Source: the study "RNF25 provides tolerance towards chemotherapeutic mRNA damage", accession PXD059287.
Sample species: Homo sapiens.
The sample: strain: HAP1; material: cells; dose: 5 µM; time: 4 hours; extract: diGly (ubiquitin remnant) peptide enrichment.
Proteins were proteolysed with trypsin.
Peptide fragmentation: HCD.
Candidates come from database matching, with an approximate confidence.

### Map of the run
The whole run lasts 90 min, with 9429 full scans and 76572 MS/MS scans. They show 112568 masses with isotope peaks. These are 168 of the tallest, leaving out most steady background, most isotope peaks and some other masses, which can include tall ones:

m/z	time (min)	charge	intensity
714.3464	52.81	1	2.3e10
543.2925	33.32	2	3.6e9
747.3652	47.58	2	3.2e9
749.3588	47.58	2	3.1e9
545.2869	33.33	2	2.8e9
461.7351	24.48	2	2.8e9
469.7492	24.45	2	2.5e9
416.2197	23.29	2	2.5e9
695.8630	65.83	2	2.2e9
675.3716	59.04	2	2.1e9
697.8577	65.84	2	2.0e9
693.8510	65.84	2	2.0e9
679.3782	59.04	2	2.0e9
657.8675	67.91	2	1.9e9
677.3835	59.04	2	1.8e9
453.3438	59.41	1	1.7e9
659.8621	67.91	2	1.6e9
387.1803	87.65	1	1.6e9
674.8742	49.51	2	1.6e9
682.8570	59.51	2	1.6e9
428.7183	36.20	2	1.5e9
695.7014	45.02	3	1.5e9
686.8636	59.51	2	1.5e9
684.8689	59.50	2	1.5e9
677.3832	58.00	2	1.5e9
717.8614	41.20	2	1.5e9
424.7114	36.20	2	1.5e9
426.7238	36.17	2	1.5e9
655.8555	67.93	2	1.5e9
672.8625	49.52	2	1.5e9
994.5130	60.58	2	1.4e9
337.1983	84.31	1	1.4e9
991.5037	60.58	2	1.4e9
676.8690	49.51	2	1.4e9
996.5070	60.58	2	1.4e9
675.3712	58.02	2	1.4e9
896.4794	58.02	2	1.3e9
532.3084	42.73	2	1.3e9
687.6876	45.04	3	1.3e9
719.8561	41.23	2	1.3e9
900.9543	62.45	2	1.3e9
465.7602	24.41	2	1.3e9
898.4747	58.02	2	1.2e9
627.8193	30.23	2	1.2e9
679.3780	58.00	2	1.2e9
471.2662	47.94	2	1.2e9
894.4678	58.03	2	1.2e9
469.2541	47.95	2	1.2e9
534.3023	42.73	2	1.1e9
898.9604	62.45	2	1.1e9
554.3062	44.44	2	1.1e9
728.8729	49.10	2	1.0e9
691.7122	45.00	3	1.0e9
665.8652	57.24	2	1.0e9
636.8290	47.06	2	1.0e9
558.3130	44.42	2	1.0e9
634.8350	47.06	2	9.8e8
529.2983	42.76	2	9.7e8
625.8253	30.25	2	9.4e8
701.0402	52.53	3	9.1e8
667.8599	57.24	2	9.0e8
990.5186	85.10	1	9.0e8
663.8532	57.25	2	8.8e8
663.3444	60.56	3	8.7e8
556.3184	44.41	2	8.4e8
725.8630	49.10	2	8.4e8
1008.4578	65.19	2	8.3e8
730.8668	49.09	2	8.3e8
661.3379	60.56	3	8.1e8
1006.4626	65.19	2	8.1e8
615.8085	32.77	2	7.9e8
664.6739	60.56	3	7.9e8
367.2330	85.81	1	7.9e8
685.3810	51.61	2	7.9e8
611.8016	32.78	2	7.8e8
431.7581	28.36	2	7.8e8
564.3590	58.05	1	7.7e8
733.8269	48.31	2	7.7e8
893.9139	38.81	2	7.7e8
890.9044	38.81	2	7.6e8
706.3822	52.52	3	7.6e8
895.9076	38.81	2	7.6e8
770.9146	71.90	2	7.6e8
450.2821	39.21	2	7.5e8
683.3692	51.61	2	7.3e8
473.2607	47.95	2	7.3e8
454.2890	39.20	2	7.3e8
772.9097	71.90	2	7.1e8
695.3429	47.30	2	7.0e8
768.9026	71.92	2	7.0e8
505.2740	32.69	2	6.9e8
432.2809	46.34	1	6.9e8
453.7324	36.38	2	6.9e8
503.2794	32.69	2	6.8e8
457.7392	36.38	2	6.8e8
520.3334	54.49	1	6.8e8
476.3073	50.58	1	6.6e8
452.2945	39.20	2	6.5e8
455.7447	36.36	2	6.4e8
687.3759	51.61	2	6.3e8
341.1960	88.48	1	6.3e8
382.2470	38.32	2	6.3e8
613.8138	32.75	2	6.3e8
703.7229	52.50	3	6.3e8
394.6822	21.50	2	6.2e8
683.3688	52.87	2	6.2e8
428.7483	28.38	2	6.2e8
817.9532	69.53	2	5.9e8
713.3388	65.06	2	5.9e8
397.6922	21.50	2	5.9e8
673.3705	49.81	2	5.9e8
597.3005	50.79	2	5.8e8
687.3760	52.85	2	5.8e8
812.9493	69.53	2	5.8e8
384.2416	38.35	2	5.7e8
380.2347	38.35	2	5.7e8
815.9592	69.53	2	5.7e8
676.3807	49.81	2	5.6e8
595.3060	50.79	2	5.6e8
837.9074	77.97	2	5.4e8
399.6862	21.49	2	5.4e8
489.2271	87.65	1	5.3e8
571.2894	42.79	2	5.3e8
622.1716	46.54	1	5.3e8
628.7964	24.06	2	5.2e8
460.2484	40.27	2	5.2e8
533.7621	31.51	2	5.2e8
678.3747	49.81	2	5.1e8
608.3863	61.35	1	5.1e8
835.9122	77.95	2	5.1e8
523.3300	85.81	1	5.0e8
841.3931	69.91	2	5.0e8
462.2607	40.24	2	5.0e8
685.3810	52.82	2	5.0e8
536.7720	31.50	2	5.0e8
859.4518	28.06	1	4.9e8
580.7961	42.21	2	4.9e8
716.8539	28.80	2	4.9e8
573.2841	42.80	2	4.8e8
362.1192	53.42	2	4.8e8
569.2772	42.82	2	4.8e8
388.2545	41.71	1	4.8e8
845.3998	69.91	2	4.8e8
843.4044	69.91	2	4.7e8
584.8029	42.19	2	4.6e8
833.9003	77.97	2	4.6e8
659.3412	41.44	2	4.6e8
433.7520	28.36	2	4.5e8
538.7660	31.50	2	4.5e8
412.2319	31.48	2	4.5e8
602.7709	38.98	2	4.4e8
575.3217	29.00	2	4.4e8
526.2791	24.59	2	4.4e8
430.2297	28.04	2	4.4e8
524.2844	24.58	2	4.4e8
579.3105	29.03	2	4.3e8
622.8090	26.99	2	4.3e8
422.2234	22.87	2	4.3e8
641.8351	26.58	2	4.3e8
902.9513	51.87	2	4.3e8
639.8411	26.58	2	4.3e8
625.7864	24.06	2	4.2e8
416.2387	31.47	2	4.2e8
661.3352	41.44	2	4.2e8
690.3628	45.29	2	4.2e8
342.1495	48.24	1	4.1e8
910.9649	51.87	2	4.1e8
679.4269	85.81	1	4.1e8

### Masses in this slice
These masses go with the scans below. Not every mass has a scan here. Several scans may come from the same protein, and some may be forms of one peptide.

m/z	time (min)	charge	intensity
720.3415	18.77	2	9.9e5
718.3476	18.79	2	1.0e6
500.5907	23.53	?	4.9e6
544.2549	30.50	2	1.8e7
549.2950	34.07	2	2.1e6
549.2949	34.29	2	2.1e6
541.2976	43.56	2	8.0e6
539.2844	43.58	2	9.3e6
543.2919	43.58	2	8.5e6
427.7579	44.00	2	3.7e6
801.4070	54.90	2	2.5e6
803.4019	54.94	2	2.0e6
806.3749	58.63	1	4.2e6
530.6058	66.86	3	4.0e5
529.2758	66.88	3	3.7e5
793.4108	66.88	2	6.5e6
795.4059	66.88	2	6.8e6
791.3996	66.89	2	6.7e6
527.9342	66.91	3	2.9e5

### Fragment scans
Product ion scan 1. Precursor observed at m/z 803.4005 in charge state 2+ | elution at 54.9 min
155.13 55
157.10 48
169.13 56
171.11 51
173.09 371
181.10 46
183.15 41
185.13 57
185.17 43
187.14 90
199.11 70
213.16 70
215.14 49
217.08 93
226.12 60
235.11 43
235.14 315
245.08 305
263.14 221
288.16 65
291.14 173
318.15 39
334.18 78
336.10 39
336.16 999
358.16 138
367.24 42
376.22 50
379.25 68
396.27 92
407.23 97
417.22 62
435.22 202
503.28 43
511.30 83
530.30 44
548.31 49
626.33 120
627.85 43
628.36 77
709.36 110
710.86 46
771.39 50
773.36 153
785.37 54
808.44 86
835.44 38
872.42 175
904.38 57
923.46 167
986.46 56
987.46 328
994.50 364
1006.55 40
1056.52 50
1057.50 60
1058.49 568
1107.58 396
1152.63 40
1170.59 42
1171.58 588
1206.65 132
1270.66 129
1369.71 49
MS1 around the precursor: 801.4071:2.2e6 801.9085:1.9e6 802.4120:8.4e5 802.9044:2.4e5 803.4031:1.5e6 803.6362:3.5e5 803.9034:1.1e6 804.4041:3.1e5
Likeliest peptide: TAYVLADVM(ox)DDQLK(+8) (99%)
From: Protein virilizer homolog (VIRMA, Q69YN4)
Peak identities:
155.13	y1
396.27	y3
511.30	y4
626.33	y5
773.36	y6
872.42	y7
987.46	y8
1058.49	y9
1171.58	y10
1270.66	y11
173.09	b2
336.16	b3
435.22	b4
548.31	b5
379.25	y3-NH3
709.36	y6-CH4SO
923.46	y8-CH4SO
994.50	y9-CH4SO
1107.58	y10-CH4SO
1206.65	y11-CH4SO
1369.71	y12-CH4SO
318.15	b3-H2O
417.22	b4-H2O
530.30	b5-H2O
185.13	int(LA)
185.17	int(VL-CO)
213.16	int(VL)
235.14	int(YV-CO)
263.14	int(YV)
334.18	int(AYV)
376.22	int(YVL)

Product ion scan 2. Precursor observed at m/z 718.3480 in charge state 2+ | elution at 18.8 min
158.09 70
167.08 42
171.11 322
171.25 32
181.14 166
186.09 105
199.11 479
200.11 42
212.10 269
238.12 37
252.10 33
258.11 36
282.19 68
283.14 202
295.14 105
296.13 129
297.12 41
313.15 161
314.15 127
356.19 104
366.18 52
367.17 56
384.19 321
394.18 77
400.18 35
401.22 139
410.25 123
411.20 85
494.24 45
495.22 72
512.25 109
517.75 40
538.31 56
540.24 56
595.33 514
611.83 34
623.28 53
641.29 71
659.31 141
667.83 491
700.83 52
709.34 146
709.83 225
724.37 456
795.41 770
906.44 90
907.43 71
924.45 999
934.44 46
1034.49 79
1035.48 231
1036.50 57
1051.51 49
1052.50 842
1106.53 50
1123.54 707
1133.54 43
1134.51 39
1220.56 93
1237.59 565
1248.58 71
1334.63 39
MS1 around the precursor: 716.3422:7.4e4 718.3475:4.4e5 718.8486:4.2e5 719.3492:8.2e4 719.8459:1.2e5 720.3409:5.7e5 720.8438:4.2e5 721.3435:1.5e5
Likeliest peptide: TPNAQEAEGQQTR(+6) (99%)
From: Spindlin-2A (SPIN2A, Q99865) (or a close relative)
Peak identities:
181.14	y1
282.19	y2
410.25	y3
538.31	y4
595.33	y5
724.37	y6
795.41	y7
924.45	y8
1052.50	y9
1123.54	y10
1237.59	y11
1334.63	y12
667.83	y12²⁺
199.11	b2
313.15	b3
384.19	b4
512.25	b5
641.29	b6
906.44	y8-H2O
907.43	y8-NH3
1034.49	y9-H2O
1035.48	y9-NH3
1220.56	y11-NH3
659.31	y12-NH3²⁺
295.14	b3-H2O
296.13	b3-NH3
366.18	b4-H2O
367.17	b4-NH3
494.24	b5-H2O
495.22	b5-NH3
623.28	b6-H2O
171.11	a2
356.19	a4
709.34	precursor-H2O²⁺
709.83	precursor-NH3²⁺
158.09	int(NA-CO)
186.09	int(NA)
200.11	int(AQ)
212.10	int(PN)
258.11	int(QE)
283.14	int(PNA)
314.15	int(NAQ)
400.18	int(AQEA)
411.20	int(PNAQ)
540.24	int(PNAQE)

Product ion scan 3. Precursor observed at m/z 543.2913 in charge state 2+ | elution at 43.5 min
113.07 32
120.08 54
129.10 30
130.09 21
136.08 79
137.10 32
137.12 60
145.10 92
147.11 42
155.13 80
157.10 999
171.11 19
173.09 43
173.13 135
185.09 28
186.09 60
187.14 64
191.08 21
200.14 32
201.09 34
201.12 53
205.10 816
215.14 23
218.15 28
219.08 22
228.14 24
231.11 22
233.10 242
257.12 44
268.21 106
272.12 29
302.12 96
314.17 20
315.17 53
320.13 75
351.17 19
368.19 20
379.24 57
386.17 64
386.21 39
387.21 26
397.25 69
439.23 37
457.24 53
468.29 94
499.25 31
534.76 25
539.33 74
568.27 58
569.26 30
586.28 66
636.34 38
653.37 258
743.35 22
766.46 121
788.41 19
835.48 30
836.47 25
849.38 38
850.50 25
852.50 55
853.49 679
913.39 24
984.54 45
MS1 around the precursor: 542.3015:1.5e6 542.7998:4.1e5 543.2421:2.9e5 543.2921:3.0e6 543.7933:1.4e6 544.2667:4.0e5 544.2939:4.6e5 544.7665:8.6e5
Likeliest peptide: TMSINAAELK(+8) (99%)
From: Protein virilizer homolog (VIRMA, Q69YN4)
Peak identities:
155.13	y1
268.21	y2
397.25	y3
468.29	y4
539.33	y5
653.37	y6
766.46	y7
853.49	y8
984.54	y9
233.10	b2
320.13	b3
137.12	y1-H2O
379.24	y3-H2O
636.34	y6-NH3
835.48	y8-H2O
836.47	y8-NH3
302.12	b3-H2O
205.10	a2
173.09	int(AE-CO)
173.13	int(SI-CO)
186.09	int(NA)
191.08	int(MS-CO)
200.14	int(IN-CO)
201.09	int(AE)
201.12	int(SI)
219.08	int(MS)
228.14	int(IN)
257.12	int(NAA)
272.12	int(AAE)
314.17	int(AEL)
315.17	int(SIN)
386.17	int(NAAE)

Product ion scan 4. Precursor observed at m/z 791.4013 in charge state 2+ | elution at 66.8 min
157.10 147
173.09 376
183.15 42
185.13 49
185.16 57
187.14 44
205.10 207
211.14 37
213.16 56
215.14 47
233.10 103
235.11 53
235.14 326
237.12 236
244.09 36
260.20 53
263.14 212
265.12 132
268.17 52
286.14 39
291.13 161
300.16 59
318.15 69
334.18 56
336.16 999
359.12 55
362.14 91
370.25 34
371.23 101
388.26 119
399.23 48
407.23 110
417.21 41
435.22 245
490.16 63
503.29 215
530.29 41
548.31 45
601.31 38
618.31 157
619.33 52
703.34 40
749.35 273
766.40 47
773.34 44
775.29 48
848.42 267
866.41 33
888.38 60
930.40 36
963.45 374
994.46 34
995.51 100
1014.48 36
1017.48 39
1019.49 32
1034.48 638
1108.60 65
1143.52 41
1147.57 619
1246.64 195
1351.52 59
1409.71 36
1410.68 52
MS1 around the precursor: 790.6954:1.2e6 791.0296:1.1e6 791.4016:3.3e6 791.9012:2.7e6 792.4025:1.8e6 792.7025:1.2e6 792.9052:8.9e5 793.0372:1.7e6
Relative to scan 1, this peptide measures about 24.00 Da lighter. Recurring here: scan 1's b2, b3, b4 and b5. Moved by the same mass: scan 1's y6 to 749.35, y7 to 848.42, y8 to 963.45, y9 to 1034.48, y10 to 1147.57.
Likeliest peptide: TAYVLADVMDDQLK (99%)
From: Protein virilizer homolog (VIRMA, Q69YN4)
Peak identities:
260.20	y2
388.26	y3
503.29	y4
618.31	y5
749.35	y6
848.42	y7
963.45	y8
1034.48	y9
1147.57	y10
1246.64	y11
1409.71	y12
173.09	b2
336.16	b3
435.22	b4
548.31	b5
370.25	y3-H2O
371.23	y3-NH3
318.15	b3-H2O
417.21	b4-H2O
407.23	a4
185.13	int(LA)
185.16	int(VL-CO)
213.16	int(VL)
235.11	int(AY)
235.14	int(YV-CO)
244.09	int(DQ)
263.14	int(YV)
286.14	int(ADV)
300.16	int(LAD)
334.18	int(AYV)
359.12	int(DDQ)
490.16	int(MDDQ)

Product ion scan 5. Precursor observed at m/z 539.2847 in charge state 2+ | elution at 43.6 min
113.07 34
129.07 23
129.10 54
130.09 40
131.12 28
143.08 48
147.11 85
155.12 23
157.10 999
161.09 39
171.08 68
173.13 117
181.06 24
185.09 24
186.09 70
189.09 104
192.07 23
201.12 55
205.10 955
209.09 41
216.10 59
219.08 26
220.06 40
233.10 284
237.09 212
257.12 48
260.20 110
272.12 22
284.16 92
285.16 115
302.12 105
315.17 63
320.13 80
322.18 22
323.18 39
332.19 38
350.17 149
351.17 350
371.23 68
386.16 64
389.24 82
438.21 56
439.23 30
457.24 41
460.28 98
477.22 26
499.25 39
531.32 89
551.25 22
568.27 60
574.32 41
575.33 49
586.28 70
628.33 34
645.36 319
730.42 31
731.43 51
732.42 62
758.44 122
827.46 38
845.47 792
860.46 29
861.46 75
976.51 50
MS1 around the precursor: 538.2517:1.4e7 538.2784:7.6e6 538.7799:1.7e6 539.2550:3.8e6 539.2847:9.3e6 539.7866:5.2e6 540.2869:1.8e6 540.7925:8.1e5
Against scan 3, the neutral mass is about 8.01 Da lighter. Recurring here: that scan's b2 and b3. Moved by the same mass: that scan's y1 to 147.11, y2 to 260.20, y3 to 389.24, y4 to 460.28, y5 to 531.32.
Likeliest peptide: TMSINAAELK (99%)
From: Protein virilizer homolog (VIRMA, Q69YN4)
Peak identities:
147.11	y1
260.20	y2
389.24	y3
460.28	y4
531.32	y5
645.36	y6
323.18	y6²⁺
758.44	y7
845.47	y8
976.51	y9
233.10	b2
320.13	b3
129.10	y1-H2O
130.09	y1-NH3
371.23	y3-H2O
628.33	y6-NH3
827.46	y8-H2O
302.12	b3-H2O
205.10	a2
143.08	int(AA)
173.13	int(SI-CO)
186.09	int(NA)
201.12	int(SI)
219.08	int(MS)
257.12	int(NAA)
272.12	int(AAE)
315.17	int(SIN)

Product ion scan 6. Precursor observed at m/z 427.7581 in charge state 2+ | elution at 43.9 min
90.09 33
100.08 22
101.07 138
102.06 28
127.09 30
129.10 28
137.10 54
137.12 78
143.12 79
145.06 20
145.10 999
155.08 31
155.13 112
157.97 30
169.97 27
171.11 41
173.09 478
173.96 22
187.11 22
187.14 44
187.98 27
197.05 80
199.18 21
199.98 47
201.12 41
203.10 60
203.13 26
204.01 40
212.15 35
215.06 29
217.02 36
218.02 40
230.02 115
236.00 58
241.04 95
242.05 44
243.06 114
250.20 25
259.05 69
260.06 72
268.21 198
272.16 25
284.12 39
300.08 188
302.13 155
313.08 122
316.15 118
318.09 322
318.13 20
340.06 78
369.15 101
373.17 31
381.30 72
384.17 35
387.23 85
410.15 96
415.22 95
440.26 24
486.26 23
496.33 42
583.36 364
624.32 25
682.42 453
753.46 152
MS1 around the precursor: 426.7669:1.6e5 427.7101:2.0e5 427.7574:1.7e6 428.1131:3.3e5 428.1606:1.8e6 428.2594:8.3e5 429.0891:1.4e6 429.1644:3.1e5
Likeliest peptide: TAVSDILK(+8) (99%)
From: BRCA2-interacting transcriptional repressor EMSY (EMSY, Q7Z589)
Peak identities:
155.13	y1
268.21	y2
381.30	y3
496.33	y4
583.36	y5
682.42	y6
753.46	y7
173.09	b2
272.16	b3
137.12	y1-H2O
250.20	y2-H2O
155.08	b2-H2O
145.10	a2
143.12	int(AV-CO)
171.11	int(AV)
187.11	int(VS)
284.12	int(VSD-H2O)
302.13	int(VSD)
316.15	int(SDI)
373.17	int(AVSD)
415.22	int(VSDI)

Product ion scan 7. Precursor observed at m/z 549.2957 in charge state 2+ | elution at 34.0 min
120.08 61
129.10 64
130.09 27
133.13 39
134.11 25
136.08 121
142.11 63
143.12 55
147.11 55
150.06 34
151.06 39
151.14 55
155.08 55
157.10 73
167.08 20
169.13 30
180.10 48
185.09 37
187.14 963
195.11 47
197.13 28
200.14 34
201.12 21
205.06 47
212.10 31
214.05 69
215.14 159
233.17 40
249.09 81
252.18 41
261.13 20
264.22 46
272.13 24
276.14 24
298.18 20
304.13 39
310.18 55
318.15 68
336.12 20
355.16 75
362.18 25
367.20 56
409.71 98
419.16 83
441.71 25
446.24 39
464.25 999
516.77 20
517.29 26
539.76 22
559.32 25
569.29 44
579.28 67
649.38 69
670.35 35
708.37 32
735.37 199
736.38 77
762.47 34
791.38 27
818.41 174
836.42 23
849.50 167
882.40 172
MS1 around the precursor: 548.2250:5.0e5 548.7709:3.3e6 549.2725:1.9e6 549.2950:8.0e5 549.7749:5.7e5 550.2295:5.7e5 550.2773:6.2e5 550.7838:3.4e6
Likeliest peptide: TM(ox)SINAAELK(+4) (65%)
From: Protein virilizer homolog (VIRMA, Q69YN4), if the peptide is right
Peak identities:
151.14	y1
264.22	y2
649.38	y6
762.47	y7
849.50	y8
249.09	b2
336.12	b3
133.13	y1-H2O
134.11	y1-NH3
185.09	b2-CH4SO
272.13	b3-CH4SO

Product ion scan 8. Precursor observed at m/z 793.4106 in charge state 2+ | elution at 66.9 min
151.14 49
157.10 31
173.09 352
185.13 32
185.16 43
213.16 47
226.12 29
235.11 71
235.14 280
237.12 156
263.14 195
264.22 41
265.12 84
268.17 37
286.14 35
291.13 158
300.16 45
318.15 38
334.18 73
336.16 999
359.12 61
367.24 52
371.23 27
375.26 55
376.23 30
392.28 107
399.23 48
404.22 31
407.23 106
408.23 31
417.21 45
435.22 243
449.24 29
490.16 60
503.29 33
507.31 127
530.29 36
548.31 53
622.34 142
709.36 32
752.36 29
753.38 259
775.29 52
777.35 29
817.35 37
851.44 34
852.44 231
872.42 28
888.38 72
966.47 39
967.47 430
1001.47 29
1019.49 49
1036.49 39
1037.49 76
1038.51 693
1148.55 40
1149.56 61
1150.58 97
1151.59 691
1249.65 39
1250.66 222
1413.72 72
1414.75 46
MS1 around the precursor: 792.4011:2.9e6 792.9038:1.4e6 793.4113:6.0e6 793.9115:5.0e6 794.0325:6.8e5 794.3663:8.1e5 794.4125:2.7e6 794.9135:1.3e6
Relative to scan 4, this peptide measures about 4.02 Da heavier. Recurring here: scan 4's b2, b3, b4 and b5. Moved by the same mass: that scan's y3 to 392.28, y4 to 507.31, y5 to 622.34, y6 to 753.38, y7 to 852.44.
Likeliest peptide: TAYVLADVMDDQLK(+4) (99%)
From: Protein virilizer homolog (VIRMA, Q69YN4)
Peak identities:
151.14	y1
264.22	y2
392.28	y3
507.31	y4
622.34	y5
753.38	y6
852.44	y7
967.47	y8
1038.51	y9
1151.59	y10
1250.66	y11
1413.72	y12
173.09	b2
336.16	b3
435.22	b4
548.31	b5
375.26	y3-NH3
318.15	b3-H2O
417.21	b4-H2O
530.29	b5-H2O
185.13	int(LA)
185.16	int(VL-CO)
213.16	int(VL)
235.11	int(AY)
235.14	int(YV-CO)
263.14	int(YV)
286.14	int(ADV)
300.16	int(LAD)
334.18	int(AYV)
359.12	int(DDQ)
376.23	int(YVL)
399.23	int(VLAD)
490.16	int(MDDQ)

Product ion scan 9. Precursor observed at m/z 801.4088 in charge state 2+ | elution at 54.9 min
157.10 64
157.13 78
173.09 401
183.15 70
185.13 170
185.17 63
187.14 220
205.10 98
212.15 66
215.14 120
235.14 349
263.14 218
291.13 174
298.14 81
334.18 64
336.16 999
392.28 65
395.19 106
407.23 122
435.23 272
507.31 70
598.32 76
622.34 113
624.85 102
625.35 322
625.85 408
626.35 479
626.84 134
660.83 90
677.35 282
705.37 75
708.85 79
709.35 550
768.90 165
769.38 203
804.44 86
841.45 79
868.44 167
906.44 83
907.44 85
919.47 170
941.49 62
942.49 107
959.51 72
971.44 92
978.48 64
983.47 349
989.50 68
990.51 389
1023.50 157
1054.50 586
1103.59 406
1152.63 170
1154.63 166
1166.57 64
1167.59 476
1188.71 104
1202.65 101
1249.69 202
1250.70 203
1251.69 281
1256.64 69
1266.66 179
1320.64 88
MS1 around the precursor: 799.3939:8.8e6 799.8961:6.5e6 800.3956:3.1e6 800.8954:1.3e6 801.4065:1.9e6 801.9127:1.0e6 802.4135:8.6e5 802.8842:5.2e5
Relative to scan 8, this peptide measures about 16.00 Da heavier. Shared peaks include that scan's b2, b3, b4, y3, y4 and y5. Moved by the same mass: that scan's y6 to 769.38, y7 to 868.44, y8 to 983.47, y9 to 1054.50, y10 to 1167.59.
Likeliest peptide: TAYVLADVM(ox)DDQLK(+4) (99%)
From: Protein virilizer homolog (VIRMA, Q69YN4)
Peak identities:
392.28	y3
507.31	y4
622.34	y5
769.38	y6
868.44	y7
983.47	y8
1054.50	y9
1167.59	y10
1266.66	y11
173.09	b2
336.16	b3
435.23	b4
804.44	y7-CH4SO
919.47	y8-CH4SO
990.51	y9-CH4SO
1103.59	y10-CH4SO
1202.65	y11-CH4SO
407.23	a4
334.18	int(AYV)

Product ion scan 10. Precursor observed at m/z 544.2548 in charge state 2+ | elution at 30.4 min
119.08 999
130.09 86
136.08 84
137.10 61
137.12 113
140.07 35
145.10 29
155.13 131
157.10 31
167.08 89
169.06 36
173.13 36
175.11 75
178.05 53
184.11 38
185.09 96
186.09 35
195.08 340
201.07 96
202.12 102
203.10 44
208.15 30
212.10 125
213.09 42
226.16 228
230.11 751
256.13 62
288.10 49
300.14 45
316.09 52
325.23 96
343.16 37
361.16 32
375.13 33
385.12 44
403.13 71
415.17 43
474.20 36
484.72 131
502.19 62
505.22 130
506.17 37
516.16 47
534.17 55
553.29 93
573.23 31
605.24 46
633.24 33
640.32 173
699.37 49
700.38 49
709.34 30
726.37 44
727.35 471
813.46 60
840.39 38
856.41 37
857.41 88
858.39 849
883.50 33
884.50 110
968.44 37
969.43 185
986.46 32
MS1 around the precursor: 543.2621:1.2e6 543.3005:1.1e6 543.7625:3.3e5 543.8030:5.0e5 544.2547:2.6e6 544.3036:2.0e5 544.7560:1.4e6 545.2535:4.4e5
Likeliest peptide: unidentified

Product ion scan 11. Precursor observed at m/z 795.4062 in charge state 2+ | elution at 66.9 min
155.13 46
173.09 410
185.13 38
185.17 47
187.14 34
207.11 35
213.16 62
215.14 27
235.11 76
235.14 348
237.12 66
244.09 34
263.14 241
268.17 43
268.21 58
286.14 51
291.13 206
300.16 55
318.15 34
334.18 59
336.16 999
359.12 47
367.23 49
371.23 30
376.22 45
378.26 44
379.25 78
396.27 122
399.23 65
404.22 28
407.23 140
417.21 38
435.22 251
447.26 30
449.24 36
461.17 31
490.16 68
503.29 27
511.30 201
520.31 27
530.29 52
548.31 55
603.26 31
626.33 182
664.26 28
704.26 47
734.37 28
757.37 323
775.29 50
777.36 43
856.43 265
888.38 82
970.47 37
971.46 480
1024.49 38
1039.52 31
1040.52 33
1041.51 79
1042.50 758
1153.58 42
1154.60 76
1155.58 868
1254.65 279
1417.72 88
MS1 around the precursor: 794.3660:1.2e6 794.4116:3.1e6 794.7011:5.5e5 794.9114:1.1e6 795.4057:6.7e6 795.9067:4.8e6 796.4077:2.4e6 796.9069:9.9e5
Relative to scan 4, the neutral mass is about 8.01 Da heavier. Shared peaks include that scan's b2, b3, b4 and b5. Moved by the same mass: scan 4's y2 to 268.21, y3 to 396.27, y4 to 511.30, y5 to 626.33, y6 to 757.37.
Likeliest peptide: TAYVLADVMDDQLK(+8) (99%)
From: Protein virilizer homolog (VIRMA, Q69YN4)
Peak identities:
155.13	y1
268.21	y2
396.27	y3
511.30	y4
626.33	y5
757.37	y6
856.43	y7
971.46	y8
1042.50	y9
1155.58	y10
1254.65	y11
1417.72	y12
173.09	b2
336.16	b3
435.22	b4
548.31	b5
734.37	b7
378.26	y3-H2O
379.25	y3-NH3
1024.49	y9-H2O
318.15	b3-H2O
417.21	b4-H2O
530.29	b5-H2O
407.23	a4
520.31	a5
185.13	int(LA)
185.17	int(VL-CO)
207.11	int(AY-CO)
213.16	int(VL)
235.11	int(AY)
235.14	int(YV-CO)
244.09	int(DQ)
263.14	int(YV)
286.14	int(ADV)
300.16	int(LAD)
334.18	int(AYV)
359.12	int(DDQ)
376.22	int(YVL)
399.23	int(VLAD)
447.26	int(AYVL)
461.17	int(DVMD)
490.16	int(MDDQ)

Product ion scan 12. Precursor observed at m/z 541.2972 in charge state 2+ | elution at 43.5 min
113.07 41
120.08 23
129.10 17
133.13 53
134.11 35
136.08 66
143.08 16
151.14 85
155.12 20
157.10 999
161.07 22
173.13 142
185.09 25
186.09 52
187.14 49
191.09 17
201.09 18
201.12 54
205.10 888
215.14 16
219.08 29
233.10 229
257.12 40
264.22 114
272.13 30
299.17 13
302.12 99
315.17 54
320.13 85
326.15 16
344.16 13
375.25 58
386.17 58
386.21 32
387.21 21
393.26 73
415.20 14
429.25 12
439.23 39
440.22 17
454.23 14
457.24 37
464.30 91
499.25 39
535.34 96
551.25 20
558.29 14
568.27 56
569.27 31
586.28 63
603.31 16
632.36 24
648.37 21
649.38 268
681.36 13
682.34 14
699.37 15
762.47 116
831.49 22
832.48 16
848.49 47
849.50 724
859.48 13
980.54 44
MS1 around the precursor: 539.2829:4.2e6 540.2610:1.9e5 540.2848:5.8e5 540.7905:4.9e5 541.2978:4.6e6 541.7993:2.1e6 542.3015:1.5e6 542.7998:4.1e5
Compared with scan 5, this peptide measures about 4.02 Da heavier. Shared peaks include that scan's b2 and b3. Moved by the same mass: that scan's y1 to 151.14, y2 to 264.22, y3 to 393.26, y4 to 464.30, y5 to 535.34.
Likeliest peptide: TMSINAAELK(+4) (99%)
From: Protein virilizer homolog (VIRMA, Q69YN4)
Peak identities:
151.14	y1
264.22	y2
393.26	y3
464.30	y4
535.34	y5
649.38	y6
762.47	y7
849.50	y8
980.54	y9
233.10	b2
320.13	b3
133.13	y1-H2O
134.11	y1-NH3
375.25	y3-H2O
632.36	y6-NH3
831.49	y8-H2O
832.48	y8-NH3
302.12	b3-H2O
415.20	b4-H2O
205.10	a2
143.08	int(AA)
173.13	int(SI-CO)
186.09	int(NA)
191.09	int(MS-CO)
201.09	int(AE)
201.12	int(SI)
219.08	int(MS)
257.12	int(NAA)
272.13	int(AAE)
299.17	int(INA)
315.17	int(SIN)
386.17	int(NAAE)

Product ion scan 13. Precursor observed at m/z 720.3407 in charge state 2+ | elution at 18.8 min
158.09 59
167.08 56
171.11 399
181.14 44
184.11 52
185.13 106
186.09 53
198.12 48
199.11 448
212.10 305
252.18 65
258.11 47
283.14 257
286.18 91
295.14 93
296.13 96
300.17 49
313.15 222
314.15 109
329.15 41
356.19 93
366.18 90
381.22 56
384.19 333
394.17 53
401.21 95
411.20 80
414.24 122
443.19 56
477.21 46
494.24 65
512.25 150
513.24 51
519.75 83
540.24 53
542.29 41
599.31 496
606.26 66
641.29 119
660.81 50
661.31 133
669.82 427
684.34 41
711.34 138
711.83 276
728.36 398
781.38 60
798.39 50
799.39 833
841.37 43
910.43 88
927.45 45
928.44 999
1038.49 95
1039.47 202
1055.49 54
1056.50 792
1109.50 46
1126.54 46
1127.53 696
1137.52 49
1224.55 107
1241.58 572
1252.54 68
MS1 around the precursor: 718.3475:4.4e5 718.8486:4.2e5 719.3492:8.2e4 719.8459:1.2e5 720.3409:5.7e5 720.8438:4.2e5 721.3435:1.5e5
Compared with scan 2, the neutral mass is about 3.99 Da heavier. The peaks in common include that scan's b2, b3, b4, b5 and b6. Shifted by that mass: scan 2's y1 to 185.13, y2 to 286.18, y3 to 414.24, y4 to 542.29, y5 to 599.31.
Likeliest peptide: TPNAQEAEGQQTR(+10) (99%)
From: Spindlin-2A (SPIN2A, Q99865) (or a close relative)
Peak identities:
185.13	y1
286.18	y2
414.24	y3
542.29	y4
599.31	y5
728.36	y6
799.39	y7
928.44	y8
1056.50	y9
1127.53	y10
1241.58	y11
669.82	y12²⁺
199.11	b2
313.15	b3
384.19	b4
512.25	b5
641.29	b6
841.37	b8
781.38	y7-H2O
910.43	y8-H2O
1038.49	y9-H2O
1039.47	y9-NH3
519.75	y9-H2O²⁺
1224.55	y11-NH3
660.81	y12-H2O²⁺
661.31	y12-NH3²⁺
295.14	b3-H2O
296.13	b3-NH3
366.18	b4-H2O
494.24	b5-H2O
171.11	a2
356.19	a4
711.34	precursor-H2O²⁺
711.83	precursor-NH3²⁺
158.09	int(NA-CO)
184.11	int(PN-CO)
186.09	int(NA)
212.10	int(PN)
258.11	int(QE)
283.14	int(PNA)
314.15	int(NAQ)
329.15	int(AQE)
411.20	int(PNAQ)
443.19	int(NAQE)
540.24	int(PNAQE)

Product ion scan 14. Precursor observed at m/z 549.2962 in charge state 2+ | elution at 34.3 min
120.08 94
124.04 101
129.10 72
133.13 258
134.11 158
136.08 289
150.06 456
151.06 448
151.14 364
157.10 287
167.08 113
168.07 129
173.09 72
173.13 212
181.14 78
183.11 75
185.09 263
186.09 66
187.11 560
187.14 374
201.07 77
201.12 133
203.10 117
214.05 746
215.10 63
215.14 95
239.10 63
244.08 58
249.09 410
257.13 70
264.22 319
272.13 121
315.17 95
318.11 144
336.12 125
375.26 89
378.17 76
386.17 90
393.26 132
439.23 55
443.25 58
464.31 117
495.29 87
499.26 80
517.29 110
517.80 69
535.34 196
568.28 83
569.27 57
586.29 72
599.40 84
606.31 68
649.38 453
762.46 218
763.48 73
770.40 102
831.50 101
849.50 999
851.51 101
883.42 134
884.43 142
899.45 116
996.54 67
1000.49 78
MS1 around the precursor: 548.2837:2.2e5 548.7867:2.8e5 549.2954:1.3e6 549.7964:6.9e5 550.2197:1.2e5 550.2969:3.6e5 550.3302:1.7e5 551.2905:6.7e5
Compared with scan 12, the neutral mass is about 16.00 Da heavier. The peaks in common include that scan's y1, y2, y3, y4, y5, y6, y7 and y8. Moved by the same mass: that scan's b2 to 249.09, b3 to 336.12, y9 to 996.54.
Likeliest peptide: TM(ox)SINAAELK(+4) (99%)
From: Protein virilizer homolog (VIRMA, Q69YN4)
Peak identities:
151.14	y1
264.22	y2
393.26	y3
464.31	y4
535.34	y5
649.38	y6
762.46	y7
849.50	y8
996.54	y9
249.09	b2
336.12	b3
133.13	y1-H2O
134.11	y1-NH3
375.26	y3-H2O
831.50	y8-H2O
185.09	b2-CH4SO
272.13	b3-CH4SO
318.11	b3-H2O
517.29	precursor-CH4SO²⁺
257.13	int(NAA)
386.17	int(NAAE)

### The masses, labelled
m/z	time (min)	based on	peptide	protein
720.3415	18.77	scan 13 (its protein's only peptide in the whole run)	TPNAQEAEGQQTR(+10)	SPIN2A (or a close relative) (rests on one peptide)
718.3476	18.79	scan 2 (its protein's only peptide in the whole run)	TPNAQEAEGQQTR(+6)	SPIN2A (or a close relative) (rests on one peptide)
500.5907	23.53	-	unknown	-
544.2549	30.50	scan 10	unknown	-
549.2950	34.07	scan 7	TM(ox)SINAAELK(+4) (uncertain)	VIRMA, if the peptide is right
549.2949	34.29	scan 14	TM(ox)SINAAELK(+4)	VIRMA
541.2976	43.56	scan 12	TMSINAAELK(+4)	VIRMA
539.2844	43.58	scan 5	TMSINAAELK	VIRMA
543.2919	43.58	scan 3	TMSINAAELK(+8)	VIRMA
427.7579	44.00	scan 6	TAVSDILK(+8)	EMSY
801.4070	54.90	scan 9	TAYVLADVM(ox)DDQLK(+4)	VIRMA
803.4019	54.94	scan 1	TAYVLADVM(ox)DDQLK(+8)	VIRMA
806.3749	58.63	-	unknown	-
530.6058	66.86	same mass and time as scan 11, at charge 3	TAYVLADVMDDQLK(+8)	VIRMA
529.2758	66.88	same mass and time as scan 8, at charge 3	TAYVLADVMDDQLK(+4)	VIRMA
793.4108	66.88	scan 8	TAYVLADVMDDQLK(+4)	VIRMA
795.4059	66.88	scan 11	TAYVLADVMDDQLK(+8)	VIRMA
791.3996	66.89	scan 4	TAYVLADVMDDQLK	VIRMA
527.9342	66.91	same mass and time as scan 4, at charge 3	TAYVLADVMDDQLK	VIRMA

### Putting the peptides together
- Scans 1, 3, 4, 5, 8, 9, 11, 12 and 14: 2 peptides of Protein virilizer homolog (VIRMA, Q69YN4). These scans cover residues 1430-1439 and 1516-1529 of its 1812 residues. Scan 7 may belong here too.